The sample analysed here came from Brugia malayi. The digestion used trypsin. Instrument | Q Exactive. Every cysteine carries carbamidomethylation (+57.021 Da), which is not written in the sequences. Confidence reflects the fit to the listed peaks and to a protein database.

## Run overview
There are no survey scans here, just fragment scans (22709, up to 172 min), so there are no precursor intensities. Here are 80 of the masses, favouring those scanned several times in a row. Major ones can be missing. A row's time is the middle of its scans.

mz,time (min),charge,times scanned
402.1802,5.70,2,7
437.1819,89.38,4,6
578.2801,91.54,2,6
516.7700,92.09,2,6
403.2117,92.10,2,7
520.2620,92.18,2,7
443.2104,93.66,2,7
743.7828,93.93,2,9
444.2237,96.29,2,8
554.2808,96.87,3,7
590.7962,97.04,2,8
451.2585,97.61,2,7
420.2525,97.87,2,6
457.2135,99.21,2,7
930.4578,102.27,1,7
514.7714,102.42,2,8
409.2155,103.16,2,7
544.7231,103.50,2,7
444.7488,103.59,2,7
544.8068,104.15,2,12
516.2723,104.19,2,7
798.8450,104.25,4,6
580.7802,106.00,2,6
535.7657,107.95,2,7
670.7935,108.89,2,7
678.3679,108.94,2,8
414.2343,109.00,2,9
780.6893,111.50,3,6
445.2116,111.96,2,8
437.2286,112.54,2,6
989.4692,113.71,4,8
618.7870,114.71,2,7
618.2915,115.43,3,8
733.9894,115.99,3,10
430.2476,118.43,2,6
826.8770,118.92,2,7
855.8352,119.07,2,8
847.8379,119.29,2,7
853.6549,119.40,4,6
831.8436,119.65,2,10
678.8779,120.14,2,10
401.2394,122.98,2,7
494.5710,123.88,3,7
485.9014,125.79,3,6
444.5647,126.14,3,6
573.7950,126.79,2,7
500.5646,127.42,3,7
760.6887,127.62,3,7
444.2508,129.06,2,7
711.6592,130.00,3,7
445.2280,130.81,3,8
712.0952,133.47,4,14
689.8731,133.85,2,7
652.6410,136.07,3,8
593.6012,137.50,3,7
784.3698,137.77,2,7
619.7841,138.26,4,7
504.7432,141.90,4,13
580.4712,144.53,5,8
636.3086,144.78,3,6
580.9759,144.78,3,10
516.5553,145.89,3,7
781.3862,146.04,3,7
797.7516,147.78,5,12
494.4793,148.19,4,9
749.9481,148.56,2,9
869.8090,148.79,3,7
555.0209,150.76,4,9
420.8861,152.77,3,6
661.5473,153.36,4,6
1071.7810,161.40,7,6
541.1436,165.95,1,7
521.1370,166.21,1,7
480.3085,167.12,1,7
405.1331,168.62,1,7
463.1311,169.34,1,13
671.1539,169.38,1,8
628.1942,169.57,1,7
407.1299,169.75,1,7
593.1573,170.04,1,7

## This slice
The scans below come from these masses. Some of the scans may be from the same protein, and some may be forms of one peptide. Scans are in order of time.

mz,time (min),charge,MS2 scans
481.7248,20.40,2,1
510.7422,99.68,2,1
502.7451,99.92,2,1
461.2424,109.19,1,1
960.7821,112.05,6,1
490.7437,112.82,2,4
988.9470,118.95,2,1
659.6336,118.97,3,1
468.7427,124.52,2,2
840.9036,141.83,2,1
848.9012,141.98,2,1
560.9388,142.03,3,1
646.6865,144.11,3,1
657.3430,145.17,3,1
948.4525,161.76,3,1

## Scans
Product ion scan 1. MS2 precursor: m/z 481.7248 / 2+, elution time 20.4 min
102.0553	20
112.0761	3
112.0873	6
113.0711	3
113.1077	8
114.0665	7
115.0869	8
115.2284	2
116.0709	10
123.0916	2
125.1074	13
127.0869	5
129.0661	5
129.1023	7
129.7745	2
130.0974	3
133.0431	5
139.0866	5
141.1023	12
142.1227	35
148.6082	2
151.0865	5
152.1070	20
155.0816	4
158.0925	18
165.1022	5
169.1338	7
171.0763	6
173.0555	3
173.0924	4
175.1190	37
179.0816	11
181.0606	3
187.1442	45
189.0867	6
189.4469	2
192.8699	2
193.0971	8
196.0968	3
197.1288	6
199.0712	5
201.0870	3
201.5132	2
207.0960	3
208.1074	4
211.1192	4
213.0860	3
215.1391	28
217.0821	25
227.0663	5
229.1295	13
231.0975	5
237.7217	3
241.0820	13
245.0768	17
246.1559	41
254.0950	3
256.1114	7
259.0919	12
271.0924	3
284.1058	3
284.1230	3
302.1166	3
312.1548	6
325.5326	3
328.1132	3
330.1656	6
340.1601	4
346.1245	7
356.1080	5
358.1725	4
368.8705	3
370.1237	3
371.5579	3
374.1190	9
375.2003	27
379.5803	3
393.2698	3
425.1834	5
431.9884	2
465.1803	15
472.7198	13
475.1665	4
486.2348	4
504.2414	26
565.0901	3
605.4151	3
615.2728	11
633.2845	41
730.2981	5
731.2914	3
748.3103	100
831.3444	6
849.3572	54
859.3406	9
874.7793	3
Matched peaks: y6 (748.3103) | y7 (849.3572) | a2 (187.1442) | y5 (633.2845) | y2 (246.1559) | y1 (175.1190) | b2 (215.1391) | y3 (375.2003) | y4 (504.2414) | internal TD (217.0821) | imm(E) (102.0553) | y1-17 (158.0925) | internal DE (245.0768) | internal EE-18 (241.0820) | y2-17 (229.1295) | prec-18(2+) (472.7198) | internal EE (259.0919) | y5-18 (615.2728) | internal DEE (374.1190) | internal TDE (346.1245) | b3-18 (312.1548) | internal TD-28 (189.0867) | y7-18 (831.3444) | b2-18 (197.1288) | imm(R-17) (112.0873) | b3 (330.1656) | internal TD-18 (199.0712) | internal EE-28 (231.0975) | internal DE-18 (227.0663) | y6-18 (730.2981) | internal DEE-18 (356.1080) | y7(2+) (425.1834) | y4-18 (486.2348) | y3-17 (358.1725) | internal TDEE (475.1665) | internal EA-28 (173.0924) | y6-17 (731.2914) | internal EA (201.0870) | internal TDE-18 (328.1132)
Peptide: LTDEEEAR
Confidence in the match: very strong, 99%
Source protein: 40S ribosomal protein S8 (bma-rps-8, A0A0K0J019)

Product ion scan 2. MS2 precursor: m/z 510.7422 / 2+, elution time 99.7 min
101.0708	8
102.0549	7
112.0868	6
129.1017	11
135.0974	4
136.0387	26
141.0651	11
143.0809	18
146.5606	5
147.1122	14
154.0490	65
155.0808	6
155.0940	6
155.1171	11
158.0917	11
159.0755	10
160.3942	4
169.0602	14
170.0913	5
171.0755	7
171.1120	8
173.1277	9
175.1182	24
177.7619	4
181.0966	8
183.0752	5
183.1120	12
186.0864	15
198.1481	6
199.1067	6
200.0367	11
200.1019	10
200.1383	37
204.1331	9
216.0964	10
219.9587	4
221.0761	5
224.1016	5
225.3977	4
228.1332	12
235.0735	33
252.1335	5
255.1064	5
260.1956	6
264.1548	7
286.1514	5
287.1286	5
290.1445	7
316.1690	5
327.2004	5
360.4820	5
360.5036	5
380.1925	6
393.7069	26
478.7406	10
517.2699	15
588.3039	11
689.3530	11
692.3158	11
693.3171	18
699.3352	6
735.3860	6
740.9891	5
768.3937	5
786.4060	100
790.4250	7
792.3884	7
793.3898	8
Matched peaks: y8 (786.4060) | b2 (235.0735) | y8(2+) (393.7069) | y1 (175.1182) | y5 (517.2699) | internal GAV (228.1332) | y7 (689.3530) | y6 (588.3039) | y1-17 (158.0917) | prec-64(2+) (478.7406) | internal AGA (200.1019) | b2-64 (171.0755) | y2 (290.1445) | imm(R-17) (112.0868) | y8-18 (768.3937)
Peptide: SM(ox)PTAGAVDR
Confidence in the match: very strong, 99%
Source protein: phosphoglucomutase (alpha-D-glucose-1,6-bisphosphate-dependent) (Bm13746, A0A1I9G399)

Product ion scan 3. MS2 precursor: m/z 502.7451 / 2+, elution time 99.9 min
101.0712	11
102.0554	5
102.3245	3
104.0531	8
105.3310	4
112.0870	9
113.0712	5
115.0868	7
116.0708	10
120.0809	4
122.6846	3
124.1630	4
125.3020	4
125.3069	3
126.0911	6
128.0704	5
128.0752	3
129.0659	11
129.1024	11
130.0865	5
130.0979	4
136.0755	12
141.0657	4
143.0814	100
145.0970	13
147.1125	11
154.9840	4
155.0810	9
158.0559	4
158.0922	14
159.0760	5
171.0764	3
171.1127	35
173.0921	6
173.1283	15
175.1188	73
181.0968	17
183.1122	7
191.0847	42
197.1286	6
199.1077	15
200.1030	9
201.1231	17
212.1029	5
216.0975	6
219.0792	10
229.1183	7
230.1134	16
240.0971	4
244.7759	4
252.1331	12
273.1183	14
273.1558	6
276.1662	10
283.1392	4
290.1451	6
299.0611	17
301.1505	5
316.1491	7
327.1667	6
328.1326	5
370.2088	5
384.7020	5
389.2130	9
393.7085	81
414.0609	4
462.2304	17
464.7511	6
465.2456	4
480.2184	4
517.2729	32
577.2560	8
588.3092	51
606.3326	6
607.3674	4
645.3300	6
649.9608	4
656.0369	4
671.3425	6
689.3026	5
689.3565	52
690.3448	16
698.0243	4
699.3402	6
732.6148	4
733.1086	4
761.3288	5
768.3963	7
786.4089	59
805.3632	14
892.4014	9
Against scan 2, this peptide measures about 15.99 Da lighter. Shared peaks include scan 2's y1, y2, y5, y6, y7, y8 and y8(2+). Shifted by that mass: scan 2's b2 to 219.0792.
Matched peaks: y8(2+) (393.7085) | y1 (175.1188) | y8 (786.4089) | y7 (689.3565) | y6 (588.3092) | a2 (191.0847) | internal AV (171.1127) | y5 (517.2729) | internal PT-18 (181.0968) | internal TAG (230.1134) | internal PT (199.1077) | y2-17 (273.1183) | y1-17 (158.0922) | internal TA-28 (145.0970) | internal AG-28 (101.0712) | internal AG (129.0659) | b2 (219.0792) | imm(R-17) (112.0870) | internal TA-18 (155.0810) | y3 (389.2130) | internal AGA (200.1030) | imm(M) (104.0531) | y8-18 (768.3963) | y7-18 (671.3425) | internal TA (173.0921) | y2 (290.1451) | internal PTAG (327.1667) | y8-18(2+) (384.7020) | internal TAG-18 (212.1029) | internal TAGA (301.1505)
Peptide: SMPTAGAVDR
Confidence in the match: very strong, 99%
Source protein: phosphoglucomutase (alpha-D-glucose-1,6-bisphosphate-dependent) (Bm13746, A0A1I9G399)

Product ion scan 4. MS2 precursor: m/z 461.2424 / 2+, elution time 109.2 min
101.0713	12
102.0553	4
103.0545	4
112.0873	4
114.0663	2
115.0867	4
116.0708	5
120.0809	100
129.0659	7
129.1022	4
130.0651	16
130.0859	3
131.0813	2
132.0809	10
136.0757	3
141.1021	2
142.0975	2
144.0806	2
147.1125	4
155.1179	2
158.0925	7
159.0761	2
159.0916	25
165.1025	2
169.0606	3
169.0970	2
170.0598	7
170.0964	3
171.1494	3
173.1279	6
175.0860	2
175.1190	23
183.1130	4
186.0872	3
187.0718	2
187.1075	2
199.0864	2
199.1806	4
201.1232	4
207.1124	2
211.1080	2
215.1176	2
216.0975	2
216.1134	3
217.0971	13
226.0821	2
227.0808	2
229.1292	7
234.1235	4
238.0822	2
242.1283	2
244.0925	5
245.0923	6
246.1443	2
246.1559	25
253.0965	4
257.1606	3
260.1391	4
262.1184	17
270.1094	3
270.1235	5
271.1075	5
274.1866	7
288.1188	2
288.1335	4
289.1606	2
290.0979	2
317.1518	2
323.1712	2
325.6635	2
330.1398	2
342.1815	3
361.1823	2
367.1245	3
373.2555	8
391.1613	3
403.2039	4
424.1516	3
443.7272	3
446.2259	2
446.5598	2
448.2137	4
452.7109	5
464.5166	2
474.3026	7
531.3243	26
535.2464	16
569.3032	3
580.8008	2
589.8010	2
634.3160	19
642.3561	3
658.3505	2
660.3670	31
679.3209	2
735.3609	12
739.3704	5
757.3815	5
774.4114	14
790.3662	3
Matched peaks: imm(F) (120.0809) | y6 (660.3670) | y5 (531.3243) | y1 (175.1190) | b2 (262.1184) | y7 (774.4114) | y3 (373.2555) | y2 (274.1866) | y1-17 (158.0925) | y4 (474.3026) | internal TV-28 (173.1279) | b2-17 (245.0923) | y7-17 (757.3815) | internal NE (244.0925) | imm(R-17) (112.0873) | imm(E) (102.0553) | a2 (234.1235) | internal TV (201.1232) | internal TV-18 (183.1130) | internal EG-18 (169.0606) | y2-17 (257.1606) | internal EGT-18 (270.1094) | y6-18 (642.3561) | b3 (391.1613) | internal GT (159.0761) | internal NE-28 (216.0975) | internal EGT (288.1188) | internal GT-28 (131.0813) | internal NE-18 (226.0821) | internal EG (187.0718)
Peptide: FNEGTVVR
Confidence in the match: very strong, 99%
Source protein: Galectin (Bma-lec-5, A0A1I9G281)
Probably mixed in: WTVSSDAR [z=2] - y2 (246.1559) | b2 (288.1335) | y3 (361.1823) | y4 (448.2137) | y5 (535.2464) | y6 (634.3160) | y7 (735.3609)

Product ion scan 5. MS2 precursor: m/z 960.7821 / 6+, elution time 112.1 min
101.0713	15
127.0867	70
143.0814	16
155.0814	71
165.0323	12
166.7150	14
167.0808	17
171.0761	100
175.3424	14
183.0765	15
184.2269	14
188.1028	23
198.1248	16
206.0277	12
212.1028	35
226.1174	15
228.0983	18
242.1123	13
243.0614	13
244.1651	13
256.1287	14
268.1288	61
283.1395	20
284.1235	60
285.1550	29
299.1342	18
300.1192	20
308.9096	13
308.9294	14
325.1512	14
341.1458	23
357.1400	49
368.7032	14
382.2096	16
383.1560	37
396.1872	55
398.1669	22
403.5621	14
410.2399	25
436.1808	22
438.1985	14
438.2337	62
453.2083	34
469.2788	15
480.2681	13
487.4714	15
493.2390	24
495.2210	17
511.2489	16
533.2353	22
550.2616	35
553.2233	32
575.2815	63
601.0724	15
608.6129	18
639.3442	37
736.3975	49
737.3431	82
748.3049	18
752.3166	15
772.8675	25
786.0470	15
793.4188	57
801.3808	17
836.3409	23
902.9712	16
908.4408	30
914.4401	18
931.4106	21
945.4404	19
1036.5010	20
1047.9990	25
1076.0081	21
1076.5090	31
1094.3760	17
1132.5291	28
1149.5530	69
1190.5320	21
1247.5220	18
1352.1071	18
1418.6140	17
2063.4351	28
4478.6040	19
Matched peaks: none
Peptide: no peptide assigned

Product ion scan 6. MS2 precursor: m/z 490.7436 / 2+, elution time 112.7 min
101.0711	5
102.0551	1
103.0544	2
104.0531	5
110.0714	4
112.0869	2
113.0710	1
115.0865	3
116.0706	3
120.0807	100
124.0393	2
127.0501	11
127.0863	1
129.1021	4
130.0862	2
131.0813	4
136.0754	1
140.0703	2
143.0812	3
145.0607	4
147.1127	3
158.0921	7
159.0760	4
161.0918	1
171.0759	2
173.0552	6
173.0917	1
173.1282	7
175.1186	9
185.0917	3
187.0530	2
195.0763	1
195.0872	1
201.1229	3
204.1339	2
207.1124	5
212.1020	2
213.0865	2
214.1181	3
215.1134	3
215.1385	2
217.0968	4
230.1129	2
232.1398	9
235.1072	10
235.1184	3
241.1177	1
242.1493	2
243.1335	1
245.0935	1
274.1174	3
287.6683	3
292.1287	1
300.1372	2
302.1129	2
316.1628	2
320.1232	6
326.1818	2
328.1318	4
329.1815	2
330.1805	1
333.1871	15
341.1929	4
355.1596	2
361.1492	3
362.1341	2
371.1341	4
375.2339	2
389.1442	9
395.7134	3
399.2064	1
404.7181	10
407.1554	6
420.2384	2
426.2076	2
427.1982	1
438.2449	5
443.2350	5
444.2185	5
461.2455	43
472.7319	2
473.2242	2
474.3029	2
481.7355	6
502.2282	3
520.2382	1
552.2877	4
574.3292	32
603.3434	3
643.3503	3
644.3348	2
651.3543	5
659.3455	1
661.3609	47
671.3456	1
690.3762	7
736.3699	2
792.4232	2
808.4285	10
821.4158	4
Matched peaks: imm(F) (120.0807) | y6 (661.3609) | y4 (461.2455) | y5 (574.3292) | y3 (333.1871) | y7(2+) (404.7181) | internal FS (235.1072) | y7 (808.4285) | b4-18 (389.1442) | y1 (175.1186) | y2 (232.1398) | internal SI-28 (173.1282) | y1-17 (158.0921) | prec-18(2+) (481.7355) | b2 (173.0552) | b3 (320.1232) | b4 (407.1554) | y4-18 (443.2350) | y4-17 (444.2185) | imm(Q) (101.0711) | internal FS-28 (207.1124) | internal TG-28 (131.0813) | internal FS-18 (217.0968) | internal TG (159.0760) | a2 (145.0607) | y7-18(2+) (395.7134) | internal SI (201.1229) | y2-17 (215.1134) | y6-18 (643.3503) | b5-18 (502.2282) | y5(2+) (287.6683) | imm(R-17) (112.0869) | internal QT-18 (212.1020) | y3-17 (316.1628) | internal QT (230.1129) | internal SIQ (329.1815) | internal IQ (242.1493) | y6-17 (644.3348) | b3-18 (302.1129) | b5 (520.2382) | a3 (292.1287)
Peptide: GDFSIQTGR
Confidence in the match: very strong, 99%
Source protein: Nucleoside diphosphate kinase (NDK, P48817)

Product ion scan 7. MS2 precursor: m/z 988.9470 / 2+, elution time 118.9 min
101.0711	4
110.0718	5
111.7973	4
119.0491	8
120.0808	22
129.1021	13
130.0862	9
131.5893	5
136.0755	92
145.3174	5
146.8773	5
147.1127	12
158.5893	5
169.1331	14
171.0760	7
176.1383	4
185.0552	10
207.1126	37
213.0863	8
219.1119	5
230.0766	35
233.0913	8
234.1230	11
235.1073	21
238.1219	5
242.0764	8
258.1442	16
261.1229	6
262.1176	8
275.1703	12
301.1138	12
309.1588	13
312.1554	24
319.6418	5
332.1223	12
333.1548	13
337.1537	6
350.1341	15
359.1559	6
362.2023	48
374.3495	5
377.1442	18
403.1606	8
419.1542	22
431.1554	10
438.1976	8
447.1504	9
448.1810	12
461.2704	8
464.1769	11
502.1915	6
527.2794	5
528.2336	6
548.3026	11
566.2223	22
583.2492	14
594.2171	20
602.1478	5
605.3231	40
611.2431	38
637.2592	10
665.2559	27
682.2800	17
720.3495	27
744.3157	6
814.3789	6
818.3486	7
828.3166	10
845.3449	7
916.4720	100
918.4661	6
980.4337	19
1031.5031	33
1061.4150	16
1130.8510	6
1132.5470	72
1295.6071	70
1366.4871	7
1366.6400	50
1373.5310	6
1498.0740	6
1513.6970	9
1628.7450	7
Matched peaks: y9 (916.4720) | imm(Y) (136.0755) | y11 (1132.5470) | y12 (1295.6071) | y13 (1366.6400) | y3 (362.2023) | y6 (605.3231) | b5 (611.2431) | a2 (207.1126) | internal DN (230.0766) | y10 (1031.5031) | y7 (720.3495) | b6-17 (665.2559) | internal DPV (312.1554) | imm(F) (120.0808) | b2 (235.1073) | b5-17 (594.2171) | prec-17(2+) (980.4337) | internal DNF (377.1442) | b6 (682.2800) | y2-17 (258.1442) | b9 (1061.4150) | b3 (350.1341) | a5 (583.2492) | y1-18 (129.1021) | internal NFA (333.1548) | y1 (147.1127) | y2 (275.1703) | internal ADN (301.1138) | b3-18 (332.1223) | internal ADNF (448.1810) | y5 (548.3026) | b4 (464.1769) | internal NF-28 (234.1230) | b7-17 (828.3166) | y1-17 (130.0862) | b4-17 (447.1504) | y4 (461.2704) | internal NF (262.1176) | internal DP (213.0863) | b7 (845.3449) | y15(2+) (814.3789) | internal VDGS (359.1559) | internal FA (219.1119) | imm(Q) (101.0711)
Peptide: YADNFAYTDPVDGSVSQK
Confidence in the match: very strong, 99%
Source protein: phosphoglucomutase (alpha-D-glucose-1,6-bisphosphate-dependent) (Bm13746, A0A1I9G399)

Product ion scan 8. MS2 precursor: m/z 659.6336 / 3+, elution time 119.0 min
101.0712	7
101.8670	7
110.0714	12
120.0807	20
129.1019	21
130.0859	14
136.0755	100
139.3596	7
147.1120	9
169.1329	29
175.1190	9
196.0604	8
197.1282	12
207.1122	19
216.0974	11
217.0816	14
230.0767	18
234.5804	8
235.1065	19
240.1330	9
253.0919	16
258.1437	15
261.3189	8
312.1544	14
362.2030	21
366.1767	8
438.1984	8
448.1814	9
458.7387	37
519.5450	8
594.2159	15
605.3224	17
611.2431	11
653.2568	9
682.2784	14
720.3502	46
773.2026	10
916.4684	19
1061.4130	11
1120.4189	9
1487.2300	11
Same neutral mass as scan 7, at another charge and at about the same time. Recurring here: that scan's b5, b6, b9, y1, y3, y6, y7 and y9.
Matched peaks: imm(Y) (136.0755) | y7 (720.3502) | y9(2+) (458.7387) | internal PV-28 (169.1329) | y1-18 (129.1019) | y3 (362.2030) | imm(F) (120.0807) | y9 (916.4684) | b2 (235.1065) | a2 (207.1122) | internal DN (230.0767) | y6 (605.3224) | b5-17 (594.2159) | y2-17 (258.1437) | internal DPV (312.1544) | internal TD (217.0816) | y1-17 (130.0859) | b6 (682.2784) | internal PV (197.1282) | internal SQ (216.0974) | b9 (1061.4130) | b5 (611.2431) | internal ADNF (448.1814) | y1 (147.1120) | imm(Q) (101.0712)
Peptide: YADNFAYTDPVDGSVSQK
Confidence in the match: strong, 90%
Source protein: phosphoglucomutase (alpha-D-glucose-1,6-bisphosphate-dependent) (Bm13746, A0A1I9G399)

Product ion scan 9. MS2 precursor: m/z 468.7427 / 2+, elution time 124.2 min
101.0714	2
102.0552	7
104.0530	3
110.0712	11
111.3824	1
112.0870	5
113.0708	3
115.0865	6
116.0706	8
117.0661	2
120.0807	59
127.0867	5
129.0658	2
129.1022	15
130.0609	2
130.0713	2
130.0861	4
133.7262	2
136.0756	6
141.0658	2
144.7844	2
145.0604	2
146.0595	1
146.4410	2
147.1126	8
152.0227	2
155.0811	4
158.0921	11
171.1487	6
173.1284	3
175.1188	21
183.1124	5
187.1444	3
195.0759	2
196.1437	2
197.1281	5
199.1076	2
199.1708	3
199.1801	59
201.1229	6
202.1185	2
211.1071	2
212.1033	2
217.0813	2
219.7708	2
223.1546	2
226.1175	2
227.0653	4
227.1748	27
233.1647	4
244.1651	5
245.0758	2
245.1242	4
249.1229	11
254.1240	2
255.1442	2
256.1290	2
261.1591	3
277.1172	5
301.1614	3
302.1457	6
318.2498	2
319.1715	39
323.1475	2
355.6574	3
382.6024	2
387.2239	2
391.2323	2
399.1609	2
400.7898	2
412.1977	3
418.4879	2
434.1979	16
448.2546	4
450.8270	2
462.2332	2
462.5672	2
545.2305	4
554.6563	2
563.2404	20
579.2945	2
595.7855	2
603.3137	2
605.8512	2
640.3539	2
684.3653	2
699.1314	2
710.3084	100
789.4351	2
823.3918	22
Matched peaks: y6 (710.3084) | imm(F) (120.0807) | a2 (199.1801) | y3 (319.1715) | b2 (227.1748) | y7 (823.3918) | y1 (175.1188) | y5 (563.2404) | y4 (434.1979) | y1-17 (158.0921) | internal FE-28 (249.1229) | imm(E) (102.0552) | y3-17 (302.1457) | internal FE (277.1172) | imm(R-17) (112.0870) | y2-17 (245.1242) | y5-18 (545.2305) | internal ED-18 (227.0653) | internal LF-28 (233.1647) | y7(2+) (412.1977) | y6(2+) (355.6574) | internal LF (261.1591) | y3-18 (301.1614) | internal GS (145.0604) | internal ED-28 (217.0813) | internal ED (245.0758) | internal GS-28 (117.0661)
Peptide: ILFEDGSR
Confidence in the match: very strong, 99%
Source protein: phosphoglucomutase (alpha-D-glucose-1,6-bisphosphate-dependent) (Bm13746, A0A1I9G399)

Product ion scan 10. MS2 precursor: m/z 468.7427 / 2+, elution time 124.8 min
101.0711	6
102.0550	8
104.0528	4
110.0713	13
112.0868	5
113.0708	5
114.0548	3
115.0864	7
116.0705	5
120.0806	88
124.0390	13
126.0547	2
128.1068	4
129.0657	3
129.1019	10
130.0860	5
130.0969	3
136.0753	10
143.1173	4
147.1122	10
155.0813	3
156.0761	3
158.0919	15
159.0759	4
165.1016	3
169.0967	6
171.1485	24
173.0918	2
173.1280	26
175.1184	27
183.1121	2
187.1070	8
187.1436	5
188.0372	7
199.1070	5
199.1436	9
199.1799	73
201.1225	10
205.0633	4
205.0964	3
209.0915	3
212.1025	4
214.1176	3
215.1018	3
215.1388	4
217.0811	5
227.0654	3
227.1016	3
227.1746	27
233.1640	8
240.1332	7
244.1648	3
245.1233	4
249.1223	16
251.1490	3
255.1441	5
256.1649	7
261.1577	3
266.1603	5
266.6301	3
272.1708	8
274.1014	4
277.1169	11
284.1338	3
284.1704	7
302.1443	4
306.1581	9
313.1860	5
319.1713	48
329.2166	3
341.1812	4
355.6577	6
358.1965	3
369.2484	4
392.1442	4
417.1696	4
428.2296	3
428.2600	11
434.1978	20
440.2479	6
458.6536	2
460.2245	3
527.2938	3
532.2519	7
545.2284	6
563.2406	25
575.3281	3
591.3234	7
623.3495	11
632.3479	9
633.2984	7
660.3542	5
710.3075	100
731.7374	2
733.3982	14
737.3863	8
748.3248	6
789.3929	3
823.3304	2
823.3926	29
The same precursor as scan 9. Recurring here: that scan's b2, y1, y3, y4, y5, y6, y6(2+) and y7.
Matched peaks: y6 (710.3075) | imm(F) (120.0806) | a2 (199.1799) | y3 (319.1713) | y7 (823.3926) | y1 (175.1184) | b2 (227.1746) | y5 (563.2406) | y4 (434.1978) | internal FE-28 (249.1223) | y1-17 (158.0919) | internal FE (277.1169) | internal LF-28 (233.1640) | imm(E) (102.0550) | y5-18 (545.2284) | y6(2+) (355.6577) | imm(R-17) (112.0868) | internal FED (392.1442) | y3-17 (302.1443) | y4-17 (417.1696) | y2-17 (245.1233) | prec-17(2+) (460.2245) | internal LF (261.1577) | y4-17(2+) (209.0915)
Peptide: ILFEDGSR
Confidence in the match: very strong, 99%
Source protein: phosphoglucomutase (alpha-D-glucose-1,6-bisphosphate-dependent) (Bm13746, A0A1I9G399)

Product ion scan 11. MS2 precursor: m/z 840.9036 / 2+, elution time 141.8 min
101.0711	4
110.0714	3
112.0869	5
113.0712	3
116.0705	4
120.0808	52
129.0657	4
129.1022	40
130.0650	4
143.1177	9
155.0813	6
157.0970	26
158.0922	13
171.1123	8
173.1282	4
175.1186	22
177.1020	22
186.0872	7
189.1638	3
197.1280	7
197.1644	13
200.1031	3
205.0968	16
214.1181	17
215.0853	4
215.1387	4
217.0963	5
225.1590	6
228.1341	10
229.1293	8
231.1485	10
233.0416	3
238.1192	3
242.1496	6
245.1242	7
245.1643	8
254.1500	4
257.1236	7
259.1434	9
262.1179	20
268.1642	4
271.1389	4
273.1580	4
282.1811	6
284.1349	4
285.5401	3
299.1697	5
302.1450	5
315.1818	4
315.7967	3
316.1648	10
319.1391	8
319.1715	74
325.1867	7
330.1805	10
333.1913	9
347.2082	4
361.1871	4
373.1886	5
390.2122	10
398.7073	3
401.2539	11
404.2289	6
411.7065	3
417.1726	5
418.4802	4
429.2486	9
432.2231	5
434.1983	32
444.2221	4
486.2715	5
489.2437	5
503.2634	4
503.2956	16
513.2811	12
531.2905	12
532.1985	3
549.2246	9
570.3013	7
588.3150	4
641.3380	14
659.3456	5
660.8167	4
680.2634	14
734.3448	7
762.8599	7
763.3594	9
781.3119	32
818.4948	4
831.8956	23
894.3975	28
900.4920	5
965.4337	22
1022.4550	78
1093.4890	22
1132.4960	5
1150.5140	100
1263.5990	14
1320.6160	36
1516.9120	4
Matched peaks: y12 (1150.5140) | y10 (1022.4550) | y3 (319.1715) | imm(F) (120.0808) | a2 (129.1022) | y14 (1320.6160) | y7 (781.3119) | y4 (434.1983) | y8 (894.3975) | b2 (157.0970) | prec-18(2+) (831.8956) | y1 (175.1186) | y11 (1093.4890) | internal GF-28 (177.1020) | y9 (965.4337) | internal GFG (262.1179) | b3 (214.1181) | a6 (503.2956) | internal GF (205.0968) | y13 (1263.5990) | b8-18 (641.3380) | y6 (680.2634) | y1-17 (158.0922) | b6 (531.2905) | b6-18 (513.2811) | internal GLG (228.1341) | internal GL-28 (143.1177) | y5 (549.2246) | y16(2+) iso1 (763.3594) | a4 (333.1913) | internal GL (171.1123) | internal GAG (186.0872) | internal LT-18 (197.1280) | internal GAGA (257.1236) | y16(2+) (762.8599) | y2-17 (245.1242) | y15(2+) (734.3448) | b7-18 (570.3013) | internal LGA (242.1496) | b8 (659.3456) | imm(R-17) (112.0869) | y3-17 (302.1450) | internal GLGA (299.1697) | b11 (900.4920) | y12-18 (1132.4960) | y4-17 (417.1726) | b4 (361.1871) | internal LT (215.1387) | y14(2+) (660.8167) | internal GA-28 (101.0711) | b7 (588.3150) | internal GA (129.0657) | y5-17 (532.1985) | internal AGA (200.1031)
Peptide: GVGFGLGAGALTMDDGSR
Confidence in the match: very strong, 99%
Source protein: BMA-MLP-1, isoform c (Bma-mlp-1, A0A1I9FZX5)

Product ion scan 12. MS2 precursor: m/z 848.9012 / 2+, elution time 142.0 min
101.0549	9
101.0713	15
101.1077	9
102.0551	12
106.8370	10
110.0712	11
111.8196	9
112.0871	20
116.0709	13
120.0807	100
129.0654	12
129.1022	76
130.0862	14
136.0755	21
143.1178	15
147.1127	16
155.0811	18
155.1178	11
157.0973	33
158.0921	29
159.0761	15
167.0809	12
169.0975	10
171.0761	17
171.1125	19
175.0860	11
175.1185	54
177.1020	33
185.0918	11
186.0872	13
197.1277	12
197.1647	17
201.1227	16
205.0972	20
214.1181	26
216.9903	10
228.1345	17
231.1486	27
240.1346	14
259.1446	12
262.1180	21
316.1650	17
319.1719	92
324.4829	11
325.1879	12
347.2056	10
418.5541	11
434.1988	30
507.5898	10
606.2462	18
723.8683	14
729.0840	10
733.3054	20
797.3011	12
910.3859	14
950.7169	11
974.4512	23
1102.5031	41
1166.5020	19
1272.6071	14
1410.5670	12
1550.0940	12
Against scan 11, this peptide measures about 16.00 Da heavier. Shared peaks include that scan's b2, b3, y1, y3 and y4. Shifted by that mass: scan 11's y7 to 797.3011, y8 to 910.3859, y12 to 1166.5020.
Matched peaks: imm(F) (120.0807) | y3 (319.1719) | a2 (129.1022) | y1 (175.1185) | y12-64 (1102.5031) | b2 (157.0973) | y4 (434.1988) | y1-17 (158.0921) | b3 (214.1181) | y10-64 (974.4512) | internal GFG (262.1180) | y7-64 (733.3054) | imm(R-17) (112.0871) | y12 (1166.5020) | internal GLG (228.1345) | y8 (910.3859) | y14-64 (1272.6071) | internal GAG (186.0872) | y7 (797.3011)
Peptide: GVGFGLGAGALTM(ox)DDGSR
Confidence in the match: strong, 90%
Source protein: BMA-MLP-1, isoform c (Bma-mlp-1, A0A1I9FZX5)

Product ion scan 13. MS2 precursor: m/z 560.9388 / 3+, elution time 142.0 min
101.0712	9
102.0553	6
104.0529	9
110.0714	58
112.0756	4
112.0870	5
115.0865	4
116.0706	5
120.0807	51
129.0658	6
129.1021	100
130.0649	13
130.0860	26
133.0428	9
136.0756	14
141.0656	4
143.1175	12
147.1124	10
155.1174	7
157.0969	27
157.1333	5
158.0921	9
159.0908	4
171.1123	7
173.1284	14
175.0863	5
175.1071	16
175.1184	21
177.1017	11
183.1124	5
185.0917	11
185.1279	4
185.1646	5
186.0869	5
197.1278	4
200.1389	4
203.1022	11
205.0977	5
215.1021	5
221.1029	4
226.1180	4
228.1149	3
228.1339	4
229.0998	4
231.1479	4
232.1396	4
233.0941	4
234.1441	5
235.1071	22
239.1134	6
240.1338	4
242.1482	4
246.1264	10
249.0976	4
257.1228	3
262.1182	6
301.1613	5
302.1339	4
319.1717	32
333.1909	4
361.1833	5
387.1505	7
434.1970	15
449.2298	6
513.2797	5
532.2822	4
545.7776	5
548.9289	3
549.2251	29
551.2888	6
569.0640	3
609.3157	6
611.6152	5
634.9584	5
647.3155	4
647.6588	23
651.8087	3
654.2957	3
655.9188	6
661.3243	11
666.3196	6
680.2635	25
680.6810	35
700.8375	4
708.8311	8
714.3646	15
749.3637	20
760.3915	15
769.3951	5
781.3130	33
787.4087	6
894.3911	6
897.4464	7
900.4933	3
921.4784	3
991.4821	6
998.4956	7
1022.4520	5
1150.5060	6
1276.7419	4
Same neutral mass as scan 11, at another charge and at about the same time. Shared peaks include that scan's y3, y4, y5, y6, y7, y8, y10 and y12.
Matched peaks: a2 (129.1021) | imm(F) (120.0807) | y7 (781.3130) | y3 (319.1717) | y5 (549.2251) | b2 (157.0969) | y6 (680.2635) | y1 (175.1184) | y4 (434.1970) | imm(M) (104.0529) | y1-17 (158.0921) | internal GFG (262.1182) | y8 (894.3911) | b10 (787.4087) | y12 (1150.5060) | b10-18 (769.3951) | b4 (361.1833) | internal GAG (186.0869) | imm(R-17) (112.0870) | y10 (1022.4520) | y3-18 (301.1613) | b6-18 (513.2797) | internal GLG (228.1339) | a4 (333.1909) | internal LGA (242.1482) | y14-18(2+) (651.8087) | b11 (900.4933) | internal GAGA (257.1228)
Peptide: GVGFGLGAGALTMDDGSR
Confidence in the match: very strong, 99%
Source protein: BMA-MLP-1, isoform c (Bma-mlp-1, A0A1I9FZX5)

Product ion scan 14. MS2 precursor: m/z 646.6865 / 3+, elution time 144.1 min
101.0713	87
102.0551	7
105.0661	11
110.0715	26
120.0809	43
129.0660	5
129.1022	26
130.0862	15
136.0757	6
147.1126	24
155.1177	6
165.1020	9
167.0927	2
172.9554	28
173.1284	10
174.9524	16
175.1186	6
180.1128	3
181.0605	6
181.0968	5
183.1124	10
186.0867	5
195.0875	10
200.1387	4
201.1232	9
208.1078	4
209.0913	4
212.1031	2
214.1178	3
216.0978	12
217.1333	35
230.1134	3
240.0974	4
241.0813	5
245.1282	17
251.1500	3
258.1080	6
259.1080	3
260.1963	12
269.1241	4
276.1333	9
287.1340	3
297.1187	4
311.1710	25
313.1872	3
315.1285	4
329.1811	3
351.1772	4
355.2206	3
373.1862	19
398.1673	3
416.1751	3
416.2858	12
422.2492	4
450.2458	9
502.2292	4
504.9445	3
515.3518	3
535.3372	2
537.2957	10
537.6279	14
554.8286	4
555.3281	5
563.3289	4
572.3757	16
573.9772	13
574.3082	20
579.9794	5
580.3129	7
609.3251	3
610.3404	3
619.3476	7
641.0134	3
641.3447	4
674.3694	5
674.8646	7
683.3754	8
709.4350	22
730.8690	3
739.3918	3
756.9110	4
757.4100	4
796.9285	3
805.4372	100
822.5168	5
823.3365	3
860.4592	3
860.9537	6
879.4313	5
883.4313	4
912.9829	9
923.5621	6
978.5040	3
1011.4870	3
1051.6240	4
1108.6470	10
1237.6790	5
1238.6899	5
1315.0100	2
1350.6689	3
Matched peaks: y15(2+) (805.4372) | imm(Q) (101.0713) | imm(F) (120.0809) | internal PF-28 (217.1333) | y1-18 (129.1022) | imm(H) (110.0715) | b3-18 (311.1710) | y1 (147.1126) | y7 (709.4350) | internal QPF (373.1862) | internal PF (245.1282) | y6 (572.3757) | y1-17 (130.0862) | y15(3+) iso1 (537.6279) | y2 (260.1963) | y4 (416.2858) | internal SQ (216.0978) | b2-18 (183.1124) | y11 (1108.6470) | y15(3+) (537.2957) | a2 (173.1284) | internal HG (195.0875) | internal FQ (276.1333) | y17(2+) (912.9829) | b2 (201.1232) | y13(2+) (683.3754) | y13-17(2+) (674.8646) | y16(3+) iso1 (580.3129) | y12(2+) (619.3476) | imm(E) (102.0551) | y9 (923.5621) | internal QE (258.1080) | y16-17(2+) (860.9537) | y13-18(2+) (674.3694) | y12 iso1 (1238.6899) | y12 (1237.6790) | y11(2+) iso1 (555.3281) | internal GQ (186.0867) | y16(3+) (579.9794) | y8 (822.5168) | y11(2+) (554.8286) | y14(2+) iso1 (757.4100) | internal HGVG (351.1772) | internal QEG (315.1285) | prec-17(3+) iso1 (641.3447) | internal PFQE (502.2292) | internal QEG-18 (297.1187) | y14(2+) (756.9110) | y10 (1051.6240) | internal QE-18 (240.0974) | internal GQT-18 (269.1241) | prec-17(3+) (641.0134) | y15-17(2+) (796.9285) | internal EGQT (416.1751) | y16-18(2+) (860.4592) | internal GVGV (313.1872) | internal IH (251.1500) | internal GVG (214.1178) | y5 (515.3518) | internal GQT (287.1340) | y12-18(2+) (610.3404) | internal QT (230.1134) | y7(2+) (355.2206) | b3 (329.1811) | internal HG-28 (167.0927) | internal QT-18 (212.1031)
Peptide: ISQPFQEGQTIHGVGVIK
Confidence in the match: very strong, 99%
Source protein: Galectin (Bma-lec-5, A0A1I9G281)

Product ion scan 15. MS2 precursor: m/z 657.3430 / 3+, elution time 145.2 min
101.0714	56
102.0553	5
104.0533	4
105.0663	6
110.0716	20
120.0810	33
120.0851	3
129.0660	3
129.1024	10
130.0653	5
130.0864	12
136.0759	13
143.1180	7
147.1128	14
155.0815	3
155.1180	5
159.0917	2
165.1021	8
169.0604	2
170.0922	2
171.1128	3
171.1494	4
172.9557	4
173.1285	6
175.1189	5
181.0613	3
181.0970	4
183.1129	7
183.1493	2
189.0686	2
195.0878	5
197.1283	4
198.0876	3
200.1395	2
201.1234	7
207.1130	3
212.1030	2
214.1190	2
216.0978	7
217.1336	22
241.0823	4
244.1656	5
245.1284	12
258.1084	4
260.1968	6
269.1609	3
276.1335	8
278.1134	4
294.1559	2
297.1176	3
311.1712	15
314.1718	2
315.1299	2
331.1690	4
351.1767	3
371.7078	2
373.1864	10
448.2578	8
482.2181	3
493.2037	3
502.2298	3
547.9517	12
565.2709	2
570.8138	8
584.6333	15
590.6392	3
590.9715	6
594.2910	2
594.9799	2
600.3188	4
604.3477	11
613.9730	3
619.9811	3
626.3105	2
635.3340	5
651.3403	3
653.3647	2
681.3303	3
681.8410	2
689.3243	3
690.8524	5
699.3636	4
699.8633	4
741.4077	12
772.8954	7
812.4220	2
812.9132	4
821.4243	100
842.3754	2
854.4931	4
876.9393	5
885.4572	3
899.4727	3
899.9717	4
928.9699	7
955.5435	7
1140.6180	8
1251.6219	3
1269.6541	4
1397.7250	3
Matched peaks: y15(2+) (821.4243) | imm(Q) (101.0714) | imm(F) (120.0810) | internal PF-28 (217.1336) | imm(H) (110.0716) | b3-18 (311.1712) | y1 (147.1128) | internal PF (245.1284) | y1-17 (130.0864) | y7 (741.4077) | y15(3+) (547.9517) | y6 (604.3477) | y1-18 (129.1024) | internal QPF (373.1864) | y11(2+) (570.8138) | y11 (1140.6180) | y4 (448.2578) | internal FQ (276.1335) | b2 (201.1234) | internal SQ (216.0978) | b2-18 (183.1129) | y17(2+) (928.9699) | y14(2+) (772.8954) | y9 (955.5435) | y16(3+) iso1 (590.9715) | y2 (260.1968) | a2 (173.1285) | y13-17(2+) (690.8524) | internal HG (195.0878) | imm(E) (102.0553) | y12(2+) (635.3340) | y16-17(2+) (876.9393) | y13(2+) iso1 (699.8633) | y13(2+) (699.3636) | internal QE (258.1084) | y12 (1269.6541) | imm(M) (104.0533) | y8 (854.4931) | y15-17(2+) (812.9132) | y16(3+) (590.6392) | y16(2+) (885.4572) | y13 (1397.7250) | internal PFQE (502.2298) | internal SQ-18 (198.0876) | internal QEG-18 (297.1176) | internal HGVG (351.1767) | prec-18(3+) (651.3403) | internal GM (189.0686) | internal GVG (214.1190) | y15-18(2+) (812.4220) | internal HGV (294.1559) | internal QEG (315.1299)
Peptide: ISQPFQEGQTIHGVGMIK
Confidence in the match: very strong, 99%
Source protein: a variant or close relative of Galectin (Bma-lec-5, A0A1I9G281)

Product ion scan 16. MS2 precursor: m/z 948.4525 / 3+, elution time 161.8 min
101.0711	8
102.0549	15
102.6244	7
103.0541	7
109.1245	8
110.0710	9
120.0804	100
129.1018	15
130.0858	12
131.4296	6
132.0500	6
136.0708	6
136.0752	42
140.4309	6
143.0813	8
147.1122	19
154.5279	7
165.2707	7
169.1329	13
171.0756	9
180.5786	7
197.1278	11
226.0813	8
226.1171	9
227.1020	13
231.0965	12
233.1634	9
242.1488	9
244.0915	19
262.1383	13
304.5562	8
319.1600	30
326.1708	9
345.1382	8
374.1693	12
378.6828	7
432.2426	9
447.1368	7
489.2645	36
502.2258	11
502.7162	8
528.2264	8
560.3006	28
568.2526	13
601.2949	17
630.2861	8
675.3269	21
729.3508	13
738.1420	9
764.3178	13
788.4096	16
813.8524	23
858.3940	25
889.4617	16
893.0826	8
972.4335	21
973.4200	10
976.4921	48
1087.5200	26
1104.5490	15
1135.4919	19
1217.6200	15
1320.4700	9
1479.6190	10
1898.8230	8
Matched peaks: imm(F) (120.0804) | y10 (976.4921) | imm(Y) (136.0752) | y5 (489.2645) | y3 (319.1600) | y6 (560.3006) | y11-17 (1087.5200) | b7 (858.3940) | y7 (675.3269) | b8 (972.4335) | b9 (1135.4919) | y1 (147.1122) | internal EN (244.0915) | b5 (601.2949) | y8 (788.4096) | y9 (889.4617) | y11 (1104.5490) | y12 (1217.6200) | y1-18 (129.1018) | imm(E) (102.0549) | internal PE (227.1020) | b6 (729.3508) | y2 (262.1383) | a2 (169.1329) | internal PEF (374.1693) | internal TE (231.0965) | y1-17 (130.0858) | internal PEFQ (502.2258) | b2 (197.1278) | b12 (1479.6190) | b3 (326.1708) | internal IQ (242.1488) | y4 (432.2426) | internal PEFQQ (630.2861) | imm(Q) (101.0711) | internal TEN (345.1382) | internal EN-18 (226.0813)
Peptide: VPEFQQENYTENFIQSTLDAGLGDK
Confidence in the match: very strong, 99%
Source protein: phosphoglucomutase (alpha-D-glucose-1,6-bisphosphate-dependent) (Bm13746, A0A1I9G399)

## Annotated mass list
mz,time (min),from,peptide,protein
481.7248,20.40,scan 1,LTDEEEAR,bma-rps-8
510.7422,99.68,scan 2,SM(ox)PTAGAVDR,"phosphoglucomutase (alpha-D-glucose-1,6-bisphosphate-dependent) (A0A1I9G399)"
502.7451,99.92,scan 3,SMPTAGAVDR,"phosphoglucomutase (alpha-D-glucose-1,6-bisphosphate-dependent) (A0A1I9G399)"
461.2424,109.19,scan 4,FNEGTVVR,Bma-lec-5
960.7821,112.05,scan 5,unlabelled,-
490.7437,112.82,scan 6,GDFSIQTGR,NDK
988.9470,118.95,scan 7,YADNFAYTDPVDGSVSQK,"phosphoglucomutase (alpha-D-glucose-1,6-bisphosphate-dependent) (A0A1I9G399)"
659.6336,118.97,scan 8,YADNFAYTDPVDGSVSQK,"phosphoglucomutase (alpha-D-glucose-1,6-bisphosphate-dependent) (A0A1I9G399)"
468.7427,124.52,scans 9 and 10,ILFEDGSR,"phosphoglucomutase (alpha-D-glucose-1,6-bisphosphate-dependent) (A0A1I9G399)"
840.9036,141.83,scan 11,GVGFGLGAGALTMDDGSR,Bma-mlp-1
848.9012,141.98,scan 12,GVGFGLGAGALTM(ox)DDGSR,Bma-mlp-1
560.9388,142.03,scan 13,GVGFGLGAGALTMDDGSR,Bma-mlp-1
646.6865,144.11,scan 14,ISQPFQEGQTIHGVGVIK,Bma-lec-5
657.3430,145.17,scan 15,ISQPFQEGQTIHGVGMIK,a variant or close relative of Bma-lec-5
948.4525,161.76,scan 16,VPEFQQENYTENFIQSTLDAGLGDK,"phosphoglucomutase (alpha-D-glucose-1,6-bisphosphate-dependent) (A0A1I9G399)"

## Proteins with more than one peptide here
- Scans 2, 3, 7, 8, 9, 10 and 16: 4 peptides of phosphoglucomutase (alpha-D-glucose-1,6-bisphosphate-dependent) (Bm13746, A0A1I9G399). These scans cover residues 29-53, 343-352, 477-494 and 515-522 of its 587 residues.
- Scans 4, 14 and 15: 3 peptides of Galectin (Bma-lec-5, A0A1I9G281) or of its close relatives.